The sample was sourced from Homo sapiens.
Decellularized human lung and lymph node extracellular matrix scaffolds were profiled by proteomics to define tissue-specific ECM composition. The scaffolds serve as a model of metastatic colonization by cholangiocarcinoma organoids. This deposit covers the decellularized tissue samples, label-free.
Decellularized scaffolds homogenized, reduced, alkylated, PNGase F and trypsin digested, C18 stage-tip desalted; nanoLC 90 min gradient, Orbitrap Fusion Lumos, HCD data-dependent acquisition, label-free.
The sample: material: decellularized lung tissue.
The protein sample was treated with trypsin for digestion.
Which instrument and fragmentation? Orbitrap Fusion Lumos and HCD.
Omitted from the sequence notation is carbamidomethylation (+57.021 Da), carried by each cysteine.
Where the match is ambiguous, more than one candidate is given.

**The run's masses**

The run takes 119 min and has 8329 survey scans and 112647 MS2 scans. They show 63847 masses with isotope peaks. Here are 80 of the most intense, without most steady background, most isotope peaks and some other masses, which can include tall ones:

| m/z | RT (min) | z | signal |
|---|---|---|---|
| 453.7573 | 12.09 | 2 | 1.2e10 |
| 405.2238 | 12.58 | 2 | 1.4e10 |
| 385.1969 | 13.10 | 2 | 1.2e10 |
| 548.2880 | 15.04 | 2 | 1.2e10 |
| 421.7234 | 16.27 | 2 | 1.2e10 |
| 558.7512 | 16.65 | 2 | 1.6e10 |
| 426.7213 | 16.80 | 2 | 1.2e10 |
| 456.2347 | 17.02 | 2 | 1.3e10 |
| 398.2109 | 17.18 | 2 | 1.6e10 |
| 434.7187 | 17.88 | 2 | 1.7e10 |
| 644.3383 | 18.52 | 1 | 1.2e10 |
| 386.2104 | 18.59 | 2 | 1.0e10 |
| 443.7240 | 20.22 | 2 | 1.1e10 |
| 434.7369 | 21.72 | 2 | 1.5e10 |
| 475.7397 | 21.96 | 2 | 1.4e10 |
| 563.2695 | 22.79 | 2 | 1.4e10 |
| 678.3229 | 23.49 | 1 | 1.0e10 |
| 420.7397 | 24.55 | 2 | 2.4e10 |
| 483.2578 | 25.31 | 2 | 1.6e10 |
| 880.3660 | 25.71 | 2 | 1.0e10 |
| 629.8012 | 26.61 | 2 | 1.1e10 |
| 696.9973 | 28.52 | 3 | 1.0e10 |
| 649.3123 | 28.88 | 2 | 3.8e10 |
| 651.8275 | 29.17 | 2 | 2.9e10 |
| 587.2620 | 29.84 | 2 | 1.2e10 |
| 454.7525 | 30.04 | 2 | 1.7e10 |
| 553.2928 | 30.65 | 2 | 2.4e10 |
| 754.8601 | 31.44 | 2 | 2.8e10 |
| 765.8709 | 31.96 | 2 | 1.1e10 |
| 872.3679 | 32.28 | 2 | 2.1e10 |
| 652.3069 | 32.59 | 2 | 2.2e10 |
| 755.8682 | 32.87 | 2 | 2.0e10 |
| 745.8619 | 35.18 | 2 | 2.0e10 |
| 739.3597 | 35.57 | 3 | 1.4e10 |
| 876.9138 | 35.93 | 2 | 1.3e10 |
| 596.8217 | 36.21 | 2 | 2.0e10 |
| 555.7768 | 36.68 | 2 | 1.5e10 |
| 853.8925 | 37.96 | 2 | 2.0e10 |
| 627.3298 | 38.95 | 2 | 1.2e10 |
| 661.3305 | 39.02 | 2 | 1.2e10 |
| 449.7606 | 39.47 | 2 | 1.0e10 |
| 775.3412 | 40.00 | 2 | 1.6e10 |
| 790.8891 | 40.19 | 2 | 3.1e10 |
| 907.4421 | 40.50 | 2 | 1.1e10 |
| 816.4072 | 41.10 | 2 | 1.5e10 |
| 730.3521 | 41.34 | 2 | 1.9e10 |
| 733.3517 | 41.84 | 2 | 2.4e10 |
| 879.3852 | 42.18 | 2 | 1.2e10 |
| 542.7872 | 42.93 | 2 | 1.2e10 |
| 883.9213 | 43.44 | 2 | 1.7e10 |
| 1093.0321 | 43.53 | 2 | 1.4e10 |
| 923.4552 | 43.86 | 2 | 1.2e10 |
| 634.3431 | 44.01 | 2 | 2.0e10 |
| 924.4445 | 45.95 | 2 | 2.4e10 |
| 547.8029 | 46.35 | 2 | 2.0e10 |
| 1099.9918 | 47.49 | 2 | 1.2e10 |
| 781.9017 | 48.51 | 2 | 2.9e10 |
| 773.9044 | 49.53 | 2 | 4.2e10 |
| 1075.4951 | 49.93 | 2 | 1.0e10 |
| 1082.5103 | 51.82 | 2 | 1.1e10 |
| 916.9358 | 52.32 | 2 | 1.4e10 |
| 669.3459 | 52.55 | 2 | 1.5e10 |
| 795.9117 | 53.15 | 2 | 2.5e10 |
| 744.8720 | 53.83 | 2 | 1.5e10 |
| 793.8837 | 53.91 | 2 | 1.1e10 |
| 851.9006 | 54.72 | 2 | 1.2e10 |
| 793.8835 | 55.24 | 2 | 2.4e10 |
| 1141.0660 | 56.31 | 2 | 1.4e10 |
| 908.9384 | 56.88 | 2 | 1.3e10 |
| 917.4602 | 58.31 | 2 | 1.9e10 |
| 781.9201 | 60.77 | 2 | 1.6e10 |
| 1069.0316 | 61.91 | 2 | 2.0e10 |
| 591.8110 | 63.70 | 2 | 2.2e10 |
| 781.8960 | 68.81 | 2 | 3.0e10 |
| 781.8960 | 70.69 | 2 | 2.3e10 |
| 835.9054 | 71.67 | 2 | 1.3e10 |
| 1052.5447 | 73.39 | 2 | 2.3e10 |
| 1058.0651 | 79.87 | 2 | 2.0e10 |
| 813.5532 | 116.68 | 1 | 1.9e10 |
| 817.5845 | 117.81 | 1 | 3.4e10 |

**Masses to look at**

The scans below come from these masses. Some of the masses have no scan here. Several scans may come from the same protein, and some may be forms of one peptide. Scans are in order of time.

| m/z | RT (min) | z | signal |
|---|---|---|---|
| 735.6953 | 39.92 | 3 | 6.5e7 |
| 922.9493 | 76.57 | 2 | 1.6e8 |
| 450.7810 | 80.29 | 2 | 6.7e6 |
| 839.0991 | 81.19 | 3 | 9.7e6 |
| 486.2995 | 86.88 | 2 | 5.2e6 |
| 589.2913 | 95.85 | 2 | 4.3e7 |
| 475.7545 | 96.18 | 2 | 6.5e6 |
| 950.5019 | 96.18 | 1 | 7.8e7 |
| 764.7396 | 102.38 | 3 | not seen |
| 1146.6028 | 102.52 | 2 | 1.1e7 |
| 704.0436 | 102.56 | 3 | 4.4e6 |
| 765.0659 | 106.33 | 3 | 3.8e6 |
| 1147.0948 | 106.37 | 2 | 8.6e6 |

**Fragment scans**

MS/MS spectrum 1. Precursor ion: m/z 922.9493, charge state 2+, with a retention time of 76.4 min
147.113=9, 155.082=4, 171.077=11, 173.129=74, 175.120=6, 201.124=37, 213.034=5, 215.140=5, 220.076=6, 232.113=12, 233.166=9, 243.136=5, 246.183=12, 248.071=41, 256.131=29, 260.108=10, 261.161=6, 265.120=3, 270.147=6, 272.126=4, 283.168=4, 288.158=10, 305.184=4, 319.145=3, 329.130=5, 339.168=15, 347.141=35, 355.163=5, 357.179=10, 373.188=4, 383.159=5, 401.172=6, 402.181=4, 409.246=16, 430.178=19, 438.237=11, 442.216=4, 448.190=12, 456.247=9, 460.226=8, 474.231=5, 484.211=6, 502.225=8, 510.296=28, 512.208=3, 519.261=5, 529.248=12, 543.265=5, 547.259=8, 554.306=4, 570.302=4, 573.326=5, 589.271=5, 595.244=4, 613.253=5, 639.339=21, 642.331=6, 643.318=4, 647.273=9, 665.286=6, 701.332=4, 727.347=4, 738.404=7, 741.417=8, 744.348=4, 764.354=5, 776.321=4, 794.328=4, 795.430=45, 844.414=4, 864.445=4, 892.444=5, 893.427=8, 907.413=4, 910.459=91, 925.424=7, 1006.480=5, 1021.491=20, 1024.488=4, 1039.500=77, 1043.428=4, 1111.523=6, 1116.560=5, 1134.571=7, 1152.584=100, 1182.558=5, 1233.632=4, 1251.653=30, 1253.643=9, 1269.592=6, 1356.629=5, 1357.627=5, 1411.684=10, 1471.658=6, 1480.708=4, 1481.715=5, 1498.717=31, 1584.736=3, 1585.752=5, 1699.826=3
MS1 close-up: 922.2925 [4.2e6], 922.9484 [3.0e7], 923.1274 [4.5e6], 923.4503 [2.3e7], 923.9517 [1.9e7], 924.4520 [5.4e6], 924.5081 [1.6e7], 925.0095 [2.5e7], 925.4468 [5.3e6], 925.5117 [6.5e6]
Assignments: 175.120 [y1], 701.332 [y5], 925.424 [y7], 1024.488 [y8], 1111.523 [y9], 1182.558 [y10], 1269.592 [y11], 1356.629 [y12], 1471.658 [y13], 1584.736 [y14], 261.161 [b2], 907.413 [y7-H2O], 1006.480 [y8-H2O], 547.259 [y9-H2O++], 233.166 [a2], 1357.627 [y12 iso1], 1585.752 [y14 iso1]
Leading candidate: FLLDSSASVSHYEFSR, probability 0.90
From: von Willebrand factor A domain-containing protein 1 (VWA1, Q6PCB0)

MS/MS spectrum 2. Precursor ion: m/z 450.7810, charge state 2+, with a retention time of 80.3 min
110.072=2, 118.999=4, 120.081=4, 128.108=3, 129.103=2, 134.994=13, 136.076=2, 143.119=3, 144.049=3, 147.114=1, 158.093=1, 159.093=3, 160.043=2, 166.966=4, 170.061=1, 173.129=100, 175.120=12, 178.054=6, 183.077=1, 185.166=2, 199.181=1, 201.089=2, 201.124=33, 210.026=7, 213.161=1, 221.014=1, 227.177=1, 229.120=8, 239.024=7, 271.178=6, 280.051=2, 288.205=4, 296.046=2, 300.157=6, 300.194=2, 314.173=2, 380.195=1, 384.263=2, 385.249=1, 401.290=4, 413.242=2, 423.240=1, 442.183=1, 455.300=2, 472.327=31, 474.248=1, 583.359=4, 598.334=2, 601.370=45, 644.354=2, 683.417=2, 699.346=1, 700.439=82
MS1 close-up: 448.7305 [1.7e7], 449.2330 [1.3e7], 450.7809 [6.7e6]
Assignments: 175.120 [y1], 288.205 [y2], 401.290 [y3], 472.327 [y4], 601.370 [y5], 700.439 [y6], 201.124 [b2], 300.194 [b3], 158.093 [y1-NH3], 271.178 [y2-NH3], 384.263 [y3-NH3], 455.300 [y4-NH3], 583.359 [y5-H2O], 683.417 [y6-NH3], 173.129 [a2], 183.077 [int(EA-H2O)], 185.166 [int(IV-CO)], 199.181 [int(LL-CO)], 201.089 [int(EA)], 213.161 [int(IV)], 227.177 [int(LL)], 229.120 [int(VE)], 300.157 [int(VEA)], 314.173 [int(EAL)], 413.242 [int(IVEA)]
Leading candidate: SIVEALLR, probability 0.99
From: Mesoderm-specific transcript homolog protein (MEST, Q5EB52)

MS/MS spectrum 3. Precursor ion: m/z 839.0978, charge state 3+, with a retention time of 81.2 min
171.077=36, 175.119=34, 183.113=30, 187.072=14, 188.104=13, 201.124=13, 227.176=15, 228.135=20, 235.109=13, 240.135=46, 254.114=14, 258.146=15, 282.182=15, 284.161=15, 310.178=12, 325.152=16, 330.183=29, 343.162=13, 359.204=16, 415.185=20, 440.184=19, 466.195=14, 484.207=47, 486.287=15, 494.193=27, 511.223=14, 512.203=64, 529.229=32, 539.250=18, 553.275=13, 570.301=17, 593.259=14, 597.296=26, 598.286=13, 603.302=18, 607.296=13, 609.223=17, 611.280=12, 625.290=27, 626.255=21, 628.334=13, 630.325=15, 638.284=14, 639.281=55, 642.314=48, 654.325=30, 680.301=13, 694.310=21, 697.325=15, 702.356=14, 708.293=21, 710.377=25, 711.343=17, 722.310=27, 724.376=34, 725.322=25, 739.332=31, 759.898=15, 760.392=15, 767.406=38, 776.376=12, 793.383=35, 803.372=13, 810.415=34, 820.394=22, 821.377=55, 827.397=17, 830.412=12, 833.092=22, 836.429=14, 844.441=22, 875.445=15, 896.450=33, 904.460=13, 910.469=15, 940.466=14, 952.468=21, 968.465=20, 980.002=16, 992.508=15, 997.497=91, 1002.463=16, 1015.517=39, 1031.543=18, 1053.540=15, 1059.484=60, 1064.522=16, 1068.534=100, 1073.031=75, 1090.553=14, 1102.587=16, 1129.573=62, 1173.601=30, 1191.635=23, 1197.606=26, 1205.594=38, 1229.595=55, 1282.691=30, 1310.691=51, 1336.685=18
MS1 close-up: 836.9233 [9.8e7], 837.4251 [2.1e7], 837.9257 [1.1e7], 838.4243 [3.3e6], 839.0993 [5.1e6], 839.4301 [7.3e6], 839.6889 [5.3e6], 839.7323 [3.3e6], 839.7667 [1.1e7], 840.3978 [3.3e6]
Assignments: 175.119 [y1], 553.275 [y5], 654.325 [y6], 767.406 [y7], 896.450 [y8], 997.497 [y9], 1068.534 [y10], 1205.594 [y11], 603.302 [y11++], 836.429 [y15++], 980.002 [y17++], 1015.517 [y18++], 1073.031 [y19++], 1129.573 [y20++], 258.146 [b3], 844.441 [b8], 1197.606 [b11], 1310.691 [b12], 724.376 [b13++], 759.898 [b14++], 810.415 [b15++], 1064.522 [y19-NH3++], 240.135 [b3-H2O], 1282.691 [a12], 833.092 [p-H2O+++]
Leading candidate: GSILDAMRPQQLHATEITSSGFR, probability 0.99
From: von Willebrand factor A domain-containing protein 1 (VWA1, Q6PCB0)

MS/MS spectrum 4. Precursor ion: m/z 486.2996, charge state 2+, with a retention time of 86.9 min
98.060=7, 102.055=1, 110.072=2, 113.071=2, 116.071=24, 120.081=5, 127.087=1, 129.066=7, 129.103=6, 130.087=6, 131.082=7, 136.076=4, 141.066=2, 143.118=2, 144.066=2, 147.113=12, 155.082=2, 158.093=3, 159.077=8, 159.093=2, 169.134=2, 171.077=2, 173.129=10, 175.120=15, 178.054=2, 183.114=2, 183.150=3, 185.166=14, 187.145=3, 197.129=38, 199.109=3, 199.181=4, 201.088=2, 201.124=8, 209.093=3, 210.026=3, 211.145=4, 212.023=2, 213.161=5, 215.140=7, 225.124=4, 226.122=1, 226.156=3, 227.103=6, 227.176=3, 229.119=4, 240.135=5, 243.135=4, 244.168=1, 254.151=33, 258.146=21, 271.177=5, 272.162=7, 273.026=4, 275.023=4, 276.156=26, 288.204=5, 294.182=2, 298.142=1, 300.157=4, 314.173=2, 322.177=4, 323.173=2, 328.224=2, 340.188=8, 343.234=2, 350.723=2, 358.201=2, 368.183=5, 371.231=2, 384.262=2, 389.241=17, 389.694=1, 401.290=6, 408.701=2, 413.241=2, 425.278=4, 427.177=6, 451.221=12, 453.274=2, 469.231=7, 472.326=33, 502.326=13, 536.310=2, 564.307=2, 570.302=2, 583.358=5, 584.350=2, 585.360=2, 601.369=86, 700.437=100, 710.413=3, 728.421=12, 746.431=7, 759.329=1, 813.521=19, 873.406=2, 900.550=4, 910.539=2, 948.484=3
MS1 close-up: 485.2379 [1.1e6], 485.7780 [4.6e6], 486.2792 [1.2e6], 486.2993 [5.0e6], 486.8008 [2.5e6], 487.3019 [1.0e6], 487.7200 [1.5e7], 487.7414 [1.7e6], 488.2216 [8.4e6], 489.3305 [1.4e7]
Relative to scan 2, this peptide measures about 71.04 Da heavier. Shared peaks include scan 2's y1, y2, y3, y4, y5 and y6. Shifted by that mass: scan 2's b2 to 272.162 (b3 here), b3 to 371.231 (b4 here).
Assignments: 175.120 [y1], 288.204 [y2], 401.290 [y3], 472.326 [y4], 601.369 [y5], 700.437 [y6], 350.723 [y6++], 813.521 [y7], 900.550 [y8], 159.077 [b2], 272.162 [b3], 371.231 [b4], 158.093 [y1-NH3], 271.177 [y2-NH3], 384.262 [y3-NH3], 583.358 [y5-H2O], 141.066 [b2-H2O], 254.151 [b3-H2O], 131.082 [a2], 244.168 [a3], 343.234 [a4], 173.129 [int(SI-CO)], 183.114 [int(SI-H2O)], 185.166 [int(IV-CO)], 199.181 [int(LL-CO)], 201.088 [int(EA)], 201.124 [int(SI)], 213.161 [int(IV)], 227.176 [int(LL)], 229.119 [int(VE)], 300.157 [int(VEA)], 314.173 [int(EAL)], 413.241 [int(IVEA)], 102.055 [immonium E]
Leading candidate: ASIVEALLR, probability 0.99
From: Mesoderm-specific transcript homolog protein (MEST, Q5EB52)

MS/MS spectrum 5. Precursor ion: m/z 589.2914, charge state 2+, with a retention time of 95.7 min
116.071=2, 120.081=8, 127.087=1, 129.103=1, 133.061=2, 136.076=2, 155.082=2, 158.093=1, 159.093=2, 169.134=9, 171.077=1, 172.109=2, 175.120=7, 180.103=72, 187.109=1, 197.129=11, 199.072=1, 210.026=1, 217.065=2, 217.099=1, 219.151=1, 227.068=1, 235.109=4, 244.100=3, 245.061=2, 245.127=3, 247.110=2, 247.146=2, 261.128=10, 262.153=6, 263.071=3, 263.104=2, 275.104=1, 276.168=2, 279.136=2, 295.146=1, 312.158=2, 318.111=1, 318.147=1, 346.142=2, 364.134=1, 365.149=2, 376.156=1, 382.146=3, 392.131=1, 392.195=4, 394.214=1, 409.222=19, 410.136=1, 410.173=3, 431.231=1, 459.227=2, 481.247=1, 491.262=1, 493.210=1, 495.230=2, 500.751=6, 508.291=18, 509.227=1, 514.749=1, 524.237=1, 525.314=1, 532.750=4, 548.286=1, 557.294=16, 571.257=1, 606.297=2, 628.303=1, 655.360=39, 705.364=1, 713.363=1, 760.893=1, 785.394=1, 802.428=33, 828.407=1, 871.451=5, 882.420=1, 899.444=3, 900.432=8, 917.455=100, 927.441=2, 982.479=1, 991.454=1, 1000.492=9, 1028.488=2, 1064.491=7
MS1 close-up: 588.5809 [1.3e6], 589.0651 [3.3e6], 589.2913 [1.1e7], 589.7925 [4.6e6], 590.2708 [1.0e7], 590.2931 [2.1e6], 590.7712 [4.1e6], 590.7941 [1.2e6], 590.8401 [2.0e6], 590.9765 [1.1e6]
Assignments: 175.120 [y1], 262.153 [y2], 409.222 [y3], 508.291 [y4], 655.360 [y5], 802.428 [y6], 917.455 [y7], 459.227 [y7++], 1064.491 [y8], 532.750 [y8++], 261.128 [b2], 376.156 [b3], 158.093 [y1-NH3], 245.127 [y2-NH3], 392.195 [y3-NH3], 491.262 [y4-NH3], 899.444 [y7-H2O], 900.432 [y7-NH3], 1000.492 [y8-CH4SO], 500.751 [y8-CH4SO++], 524.237 [y8-NH3++], 197.129 [b2-CH4SO], 312.158 [b3-CH4SO], 606.297 [b5-CH4SO], 705.364 [b6-CH4SO], 557.294 [p-CH4SO++], 217.099 [int(FS-H2O)], 219.151 [int(FV-CO)], 235.109 [int(FS)], 247.146 [int(FV)], 263.071 [int(M(ox)N(deam))], 263.104 [int(N(deam)F)], 295.146 [int(FF)], 394.214 [int(FFV)], 410.173 [int(N(deam)FF)], 481.247 [int(FVFS)], 120.081 [immonium F]
Leading candidate: LM(ox)N(deam)FFVFSR, probability 0.99
From: Mesoderm-specific transcript homolog protein (MEST, Q5EB52)

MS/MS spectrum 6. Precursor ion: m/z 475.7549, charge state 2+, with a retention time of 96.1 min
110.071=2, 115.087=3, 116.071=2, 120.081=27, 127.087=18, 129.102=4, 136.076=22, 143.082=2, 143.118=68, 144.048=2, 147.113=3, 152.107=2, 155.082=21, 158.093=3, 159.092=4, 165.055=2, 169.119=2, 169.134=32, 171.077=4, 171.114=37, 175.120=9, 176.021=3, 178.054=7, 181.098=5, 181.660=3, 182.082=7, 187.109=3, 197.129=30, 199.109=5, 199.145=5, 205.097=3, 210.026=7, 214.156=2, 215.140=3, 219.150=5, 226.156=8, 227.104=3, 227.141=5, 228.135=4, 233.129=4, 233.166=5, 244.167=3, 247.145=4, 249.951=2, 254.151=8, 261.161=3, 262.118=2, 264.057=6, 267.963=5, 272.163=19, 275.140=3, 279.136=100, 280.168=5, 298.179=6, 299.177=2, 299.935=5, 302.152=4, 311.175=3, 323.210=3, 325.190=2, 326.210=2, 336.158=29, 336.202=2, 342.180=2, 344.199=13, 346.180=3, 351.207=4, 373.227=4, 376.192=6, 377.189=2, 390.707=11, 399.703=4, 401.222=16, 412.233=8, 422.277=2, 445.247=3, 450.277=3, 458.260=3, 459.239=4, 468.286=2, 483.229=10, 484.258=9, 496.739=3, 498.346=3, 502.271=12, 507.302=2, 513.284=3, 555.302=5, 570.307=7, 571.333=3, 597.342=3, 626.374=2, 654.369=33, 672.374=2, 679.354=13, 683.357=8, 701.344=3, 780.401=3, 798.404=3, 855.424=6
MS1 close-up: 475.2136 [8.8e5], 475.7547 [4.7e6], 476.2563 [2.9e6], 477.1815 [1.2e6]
Assignments: 182.082 [y1], 279.136 [y2], 336.158 [y3], 483.229 [y4], 679.354 [y6], 780.401 [y7], 171.114 [b2], 272.163 [b3], 468.286 [b5], 672.374 [b7], 254.151 [b3-H2O], 351.207 [b4-H2O], 450.277 [b5-H2O], 597.342 [b6-H2O], 654.369 [b7-H2O], 143.118 [a2], 244.167 [a3], 127.087 [int(GP-CO)], 155.082 [int(GP)], 169.134 [int(PV-CO)], 181.098 [int(TP-H2O)], 197.129 [int(PV)], 199.109 [int(TP)], 205.097 [int(FG)], 215.140 [int(LT)], 219.150 [int(VF-CO)], 247.145 [int(VF)], 280.168 [int(TPV-H2O)], 298.179 [int(TPV)], 302.152 [int(FGP)], 344.199 [int(PVF)], 401.222 [int(PVFG)], 445.247 [int(TPVF)], 120.081 [immonium F], 136.076 [immonium Y]
Leading candidate: GLTPVFGPY, probability 0.99
From: Mesoderm-specific transcript homolog protein (MEST, Q5EB52)

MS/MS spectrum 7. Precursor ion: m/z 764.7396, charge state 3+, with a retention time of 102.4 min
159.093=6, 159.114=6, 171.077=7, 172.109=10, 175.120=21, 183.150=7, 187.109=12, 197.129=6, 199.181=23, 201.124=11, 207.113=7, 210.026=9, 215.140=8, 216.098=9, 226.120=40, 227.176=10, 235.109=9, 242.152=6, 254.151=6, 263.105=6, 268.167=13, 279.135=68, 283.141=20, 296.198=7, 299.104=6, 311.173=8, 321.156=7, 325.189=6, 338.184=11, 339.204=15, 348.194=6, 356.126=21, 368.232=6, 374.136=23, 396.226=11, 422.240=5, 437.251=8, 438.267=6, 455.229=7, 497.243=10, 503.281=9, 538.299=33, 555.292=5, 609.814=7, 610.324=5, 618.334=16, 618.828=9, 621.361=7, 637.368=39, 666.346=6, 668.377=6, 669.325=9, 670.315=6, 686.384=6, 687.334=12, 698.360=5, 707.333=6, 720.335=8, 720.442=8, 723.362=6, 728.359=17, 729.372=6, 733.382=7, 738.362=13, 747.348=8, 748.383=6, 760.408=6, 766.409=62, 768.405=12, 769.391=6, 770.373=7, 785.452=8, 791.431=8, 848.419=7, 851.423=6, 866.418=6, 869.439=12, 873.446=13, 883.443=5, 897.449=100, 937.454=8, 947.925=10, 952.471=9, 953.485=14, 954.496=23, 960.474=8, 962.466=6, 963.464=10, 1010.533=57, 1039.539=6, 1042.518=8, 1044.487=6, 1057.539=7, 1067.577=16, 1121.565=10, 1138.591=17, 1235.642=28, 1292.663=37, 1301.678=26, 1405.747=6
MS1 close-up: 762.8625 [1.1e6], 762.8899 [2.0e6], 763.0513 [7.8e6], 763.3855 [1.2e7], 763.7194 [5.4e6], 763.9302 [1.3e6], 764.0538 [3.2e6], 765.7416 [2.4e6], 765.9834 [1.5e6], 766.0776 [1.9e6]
Assignments: 175.120 [y1], 338.184 [y2], 437.251 [y3], 538.299 [y4], 637.368 [y5], 766.409 [y6], 897.449 [y7], 1010.533 [y8], 1138.591 [y9], 1235.642 [y10], 618.334 [y10++], 1292.663 [y11], 1405.747 [y12], 187.109 [b2], 687.334 [b7], 1057.539 [b11], 321.156 [y2-NH3], 1121.565 [y9-NH3], 609.814 [y10-NH3++], 268.167 [b3-H2O], 669.325 [b7-H2O], 670.315 [b7-NH3], 869.439 [b9-H2O], 1039.539 [b11-H2O], 159.114 [a2], 197.129 [int(TL-H2O)], 201.124 [int(VT)], 215.140 [int(TL)], 216.098 [int(NT)], 226.120 [int(PQ)], 242.152 [int(QL)], 283.141 [int(GPQ)], 339.204 [int(PQL)], 396.226 [int(LGPQ)]
Leading candidate: VSVNTAN(deam)VTLGPQLMEVTVYR, probability 0.55; else VSVN(deam)TANVTLGPQLMEVTVYR, probability 0.45
The peaks do not settle the modification site.
From: Transmembrane glycoprotein NMB (GPNMB, Q14956)

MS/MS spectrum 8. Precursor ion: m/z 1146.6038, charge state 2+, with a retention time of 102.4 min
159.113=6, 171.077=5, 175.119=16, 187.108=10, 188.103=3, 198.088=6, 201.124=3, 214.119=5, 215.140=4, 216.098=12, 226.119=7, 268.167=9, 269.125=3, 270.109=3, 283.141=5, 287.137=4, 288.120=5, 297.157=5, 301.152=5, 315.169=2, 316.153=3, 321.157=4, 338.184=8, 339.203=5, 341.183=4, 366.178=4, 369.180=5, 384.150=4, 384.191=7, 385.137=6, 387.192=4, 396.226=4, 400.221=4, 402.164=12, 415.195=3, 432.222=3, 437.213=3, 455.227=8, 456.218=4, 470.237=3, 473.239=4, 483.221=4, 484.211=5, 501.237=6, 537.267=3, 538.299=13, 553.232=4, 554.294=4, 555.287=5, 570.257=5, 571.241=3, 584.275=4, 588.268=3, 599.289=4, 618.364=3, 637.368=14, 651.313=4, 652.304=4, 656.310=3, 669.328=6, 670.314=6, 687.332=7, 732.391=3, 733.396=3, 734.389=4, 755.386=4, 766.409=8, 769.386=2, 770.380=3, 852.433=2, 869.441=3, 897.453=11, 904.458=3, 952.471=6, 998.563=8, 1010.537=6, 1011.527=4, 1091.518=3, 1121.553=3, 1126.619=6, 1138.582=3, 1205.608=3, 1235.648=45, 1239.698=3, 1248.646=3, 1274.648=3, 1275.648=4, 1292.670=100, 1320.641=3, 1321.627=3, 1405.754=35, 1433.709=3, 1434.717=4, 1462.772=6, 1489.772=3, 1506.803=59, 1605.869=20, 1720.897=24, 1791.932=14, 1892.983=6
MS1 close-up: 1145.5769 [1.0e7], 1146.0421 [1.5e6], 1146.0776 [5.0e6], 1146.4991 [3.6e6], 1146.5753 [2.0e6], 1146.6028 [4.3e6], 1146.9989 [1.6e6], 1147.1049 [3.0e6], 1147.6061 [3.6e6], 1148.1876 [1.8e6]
Assignments: 175.119 [y1], 338.184 [y2], 538.299 [y4], 637.368 [y5], 766.409 [y6], 897.453 [y7], 1010.537 [y8], 1235.648 [y10], 1292.670 [y11], 1405.754 [y12], 1506.803 [y13], 1605.869 [y14], 1720.897 [y15], 1791.932 [y16], 1892.983 [y17], 187.108 [b2], 400.221 [b4], 687.332 [b7], 321.157 [y2-NH3], 1274.648 [y11-H2O], 1275.648 [y11-NH3], 1489.772 [y13-NH3], 852.433 [y15-NH3++], 268.167 [b3-H2O], 554.294 [b6-H2O], 669.328 [b7-H2O], 869.441 [b9-H2O], 159.113 [a2], 188.103 [int(NT-CO)], 198.088 [int(NT-H2O)], 201.124 [int(VT)], 214.119 [int(VN)], 215.140 [int(TL)], 216.098 [int(NT)], 226.119 [int(PQ)], 269.125 [int(NTA-H2O)], 270.109 [int(TAN(deam)-H2O)], 283.141 [int(GPQ)], 287.137 [int(NTA)], 288.120 [int(TAN(deam))], 297.157 [int(VNT-H2O)], 301.152 [int(SVN)], 315.169 [int(VNT)], 316.153 [int(N(deam)VT)], 339.203 [int(PQL)], 396.226 [int(LGPQ)], 402.164 [int(NTAN(deam))], 599.289 [int(PQLME)]
Leading candidate: VSVNTAN(deam)VTLGPQLMEVTVYR, probability 0.99
From: Transmembrane glycoprotein NMB (GPNMB, Q14956)

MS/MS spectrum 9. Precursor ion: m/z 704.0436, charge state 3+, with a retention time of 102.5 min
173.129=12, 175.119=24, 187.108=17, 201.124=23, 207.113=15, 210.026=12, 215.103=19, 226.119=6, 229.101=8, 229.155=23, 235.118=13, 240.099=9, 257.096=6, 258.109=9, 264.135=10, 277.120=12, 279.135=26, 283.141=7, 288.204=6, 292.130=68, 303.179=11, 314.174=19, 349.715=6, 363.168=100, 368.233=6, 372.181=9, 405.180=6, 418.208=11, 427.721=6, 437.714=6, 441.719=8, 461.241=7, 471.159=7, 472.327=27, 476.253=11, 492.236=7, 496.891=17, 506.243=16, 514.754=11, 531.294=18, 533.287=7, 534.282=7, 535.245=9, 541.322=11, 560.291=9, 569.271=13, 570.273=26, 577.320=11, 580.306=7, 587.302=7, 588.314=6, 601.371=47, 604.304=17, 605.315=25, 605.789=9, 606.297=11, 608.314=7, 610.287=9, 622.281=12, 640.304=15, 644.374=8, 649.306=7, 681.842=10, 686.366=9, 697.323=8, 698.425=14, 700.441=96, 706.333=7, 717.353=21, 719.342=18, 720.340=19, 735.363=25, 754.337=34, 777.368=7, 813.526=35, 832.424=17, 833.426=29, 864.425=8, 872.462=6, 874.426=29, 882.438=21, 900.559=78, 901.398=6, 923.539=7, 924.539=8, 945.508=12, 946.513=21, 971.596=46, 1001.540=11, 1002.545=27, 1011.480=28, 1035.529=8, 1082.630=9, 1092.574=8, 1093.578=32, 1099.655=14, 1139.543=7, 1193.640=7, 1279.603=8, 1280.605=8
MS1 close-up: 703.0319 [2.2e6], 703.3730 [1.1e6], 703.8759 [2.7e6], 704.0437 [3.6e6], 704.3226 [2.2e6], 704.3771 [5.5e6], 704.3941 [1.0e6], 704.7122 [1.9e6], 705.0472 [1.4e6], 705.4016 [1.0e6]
Compared with scan 4, the neutral mass is about 1138.52 Da heavier. Shared peaks include scan 4's y1, y2, y4, y5, y6, y7 and y8.
Assignments: 175.119 [y1], 288.204 [y2], 472.327 [y4], 601.371 [y5], 700.441 [y6], 813.526 [y7], 900.559 [y8], 971.596 [y9], 1099.655 [y10], 235.118 [b2], 372.181 [b3], 535.245 [b4], 622.281 [b5], 735.363 [b6], 882.438 [b7], 441.719 [b7++], 1011.480 [b8], 506.243 [b8++], 1139.543 [b9], 570.273 [b9++], 605.789 [b10++], 649.306 [b11++], 1082.630 [y10-NH3], 541.322 [y10-H2O++], 717.353 [b6-H2O], 864.425 [b7-H2O], 1279.603 [b11-H2O], 640.304 [b11-H2O++], 314.174 [int(EAL)], 405.180 [int(FEQ)], 1280.605 [b11-H2O iso1]
Leading candidate: PHHYSIFEQASIVEALLR, probability 0.98
From: Mesoderm-specific transcript homolog protein (MEST, Q5EB52)

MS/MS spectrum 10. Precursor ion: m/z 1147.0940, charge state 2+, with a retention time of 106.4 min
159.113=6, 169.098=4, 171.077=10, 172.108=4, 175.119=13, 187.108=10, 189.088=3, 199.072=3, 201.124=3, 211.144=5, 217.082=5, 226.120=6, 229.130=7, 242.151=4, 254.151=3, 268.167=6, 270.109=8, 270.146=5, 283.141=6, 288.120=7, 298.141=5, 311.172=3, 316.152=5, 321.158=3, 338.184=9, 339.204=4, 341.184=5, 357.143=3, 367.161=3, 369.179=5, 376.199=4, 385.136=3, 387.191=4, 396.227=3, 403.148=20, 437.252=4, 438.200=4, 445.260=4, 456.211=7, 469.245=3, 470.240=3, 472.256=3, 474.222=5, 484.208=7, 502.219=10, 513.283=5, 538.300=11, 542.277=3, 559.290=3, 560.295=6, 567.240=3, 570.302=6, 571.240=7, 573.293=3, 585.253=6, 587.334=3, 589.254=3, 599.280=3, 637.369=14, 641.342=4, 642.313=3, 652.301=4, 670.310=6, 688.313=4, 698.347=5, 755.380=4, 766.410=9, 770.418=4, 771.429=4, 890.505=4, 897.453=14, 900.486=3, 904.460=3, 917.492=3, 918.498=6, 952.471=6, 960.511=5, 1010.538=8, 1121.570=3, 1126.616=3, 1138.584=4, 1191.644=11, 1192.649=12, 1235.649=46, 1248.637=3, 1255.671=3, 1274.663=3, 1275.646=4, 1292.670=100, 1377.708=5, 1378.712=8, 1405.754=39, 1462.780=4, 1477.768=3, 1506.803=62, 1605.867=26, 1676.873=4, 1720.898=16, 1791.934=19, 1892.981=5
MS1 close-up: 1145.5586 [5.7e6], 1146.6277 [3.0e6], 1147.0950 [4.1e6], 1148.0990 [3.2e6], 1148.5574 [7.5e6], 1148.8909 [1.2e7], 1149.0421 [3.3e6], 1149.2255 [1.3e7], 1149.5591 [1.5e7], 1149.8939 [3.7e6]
Relative to scan 8, this peptide measures about 0.98 Da heavier. Shared peaks include that scan's y10, y11, y12, y13, y14, y15, y16 and y17. Moved by the same mass: that scan's b7 to 688.313.
Assignments: 175.119 [y1], 338.184 [y2], 437.252 [y3], 538.300 [y4], 637.369 [y5], 766.410 [y6], 897.453 [y7], 1010.538 [y8], 1235.649 [y10], 1292.670 [y11], 1405.754 [y12], 1506.803 [y13], 1605.867 [y14], 1720.898 [y15], 1791.934 [y16], 1892.981 [y17], 187.108 [b2], 573.293 [b6], 688.313 [b7], 321.158 [y2-NH3], 1121.570 [y9-NH3], 1274.663 [y11-H2O], 1275.646 [y11-NH3], 169.098 [b2-H2O], 268.167 [b3-H2O], 670.310 [b7-H2O], 159.113 [a2], 189.088 [int(N(deam)T-CO)], 199.072 [int(N(deam)T-H2O)], 201.124 [int(VT)], 217.082 [int(N(deam)T)], 226.120 [int(PQ)], 242.151 [int(QL)], 270.109 [int(N(deam)TA-H2O)], 283.141 [int(GPQ)], 288.120 [int(N(deam)TA)], 298.141 [int(VN(deam)T-H2O)], 316.152 [int(VN(deam)T)], 339.204 [int(PQL)], 387.191 [int(VN(deam)TA)], 396.227 [int(LGPQ)], 403.148 [int(N(deam)TAN(deam))]
Leading candidate: VSVN(deam)TAN(deam)VTLGPQLMEVTVYR, probability 0.99
From: Transmembrane glycoprotein NMB (GPNMB, Q14956)

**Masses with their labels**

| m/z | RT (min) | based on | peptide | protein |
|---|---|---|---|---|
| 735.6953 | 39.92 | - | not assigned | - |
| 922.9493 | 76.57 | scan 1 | FLLDSSASVSHYEFSR | VWA1 |
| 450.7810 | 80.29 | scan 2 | SIVEALLR | MEST |
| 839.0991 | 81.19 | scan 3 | GSILDAMRPQQLHATEITSSGFR | VWA1 |
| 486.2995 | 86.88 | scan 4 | ASIVEALLR | MEST |
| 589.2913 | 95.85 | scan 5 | LM(ox)N(deam)FFVFSR | MEST |
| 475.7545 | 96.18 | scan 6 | GLTPVFGPY | MEST |
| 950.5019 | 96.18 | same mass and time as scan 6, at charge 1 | GLTPVFGPY | MEST |
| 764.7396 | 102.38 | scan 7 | VSVNTAN(deam)VTLGPQLMEVTVYR (site uncertain) | GPNMB |
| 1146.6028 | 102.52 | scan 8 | VSVNTAN(deam)VTLGPQLMEVTVYR | GPNMB |
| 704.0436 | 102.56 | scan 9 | PHHYSIFEQASIVEALLR | MEST |
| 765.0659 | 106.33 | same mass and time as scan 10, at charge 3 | VSVN(deam)TAN(deam)VTLGPQLMEVTVYR | GPNMB |
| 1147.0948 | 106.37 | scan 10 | VSVN(deam)TAN(deam)VTLGPQLMEVTVYR | GPNMB |

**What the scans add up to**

- Scans 1 and 3: 2 peptides of von Willebrand factor A domain-containing protein 1 (VWA1, Q6PCB0). These scans cover residues 37-52 and 207-229 of its 445 residues.
- Scans 2, 4, 5, 6 and 9: 5 peptides of Mesoderm-specific transcript homolog protein (MEST, Q5EB52). These scans cover residues 115-132 and 207-224 of its 335 residues.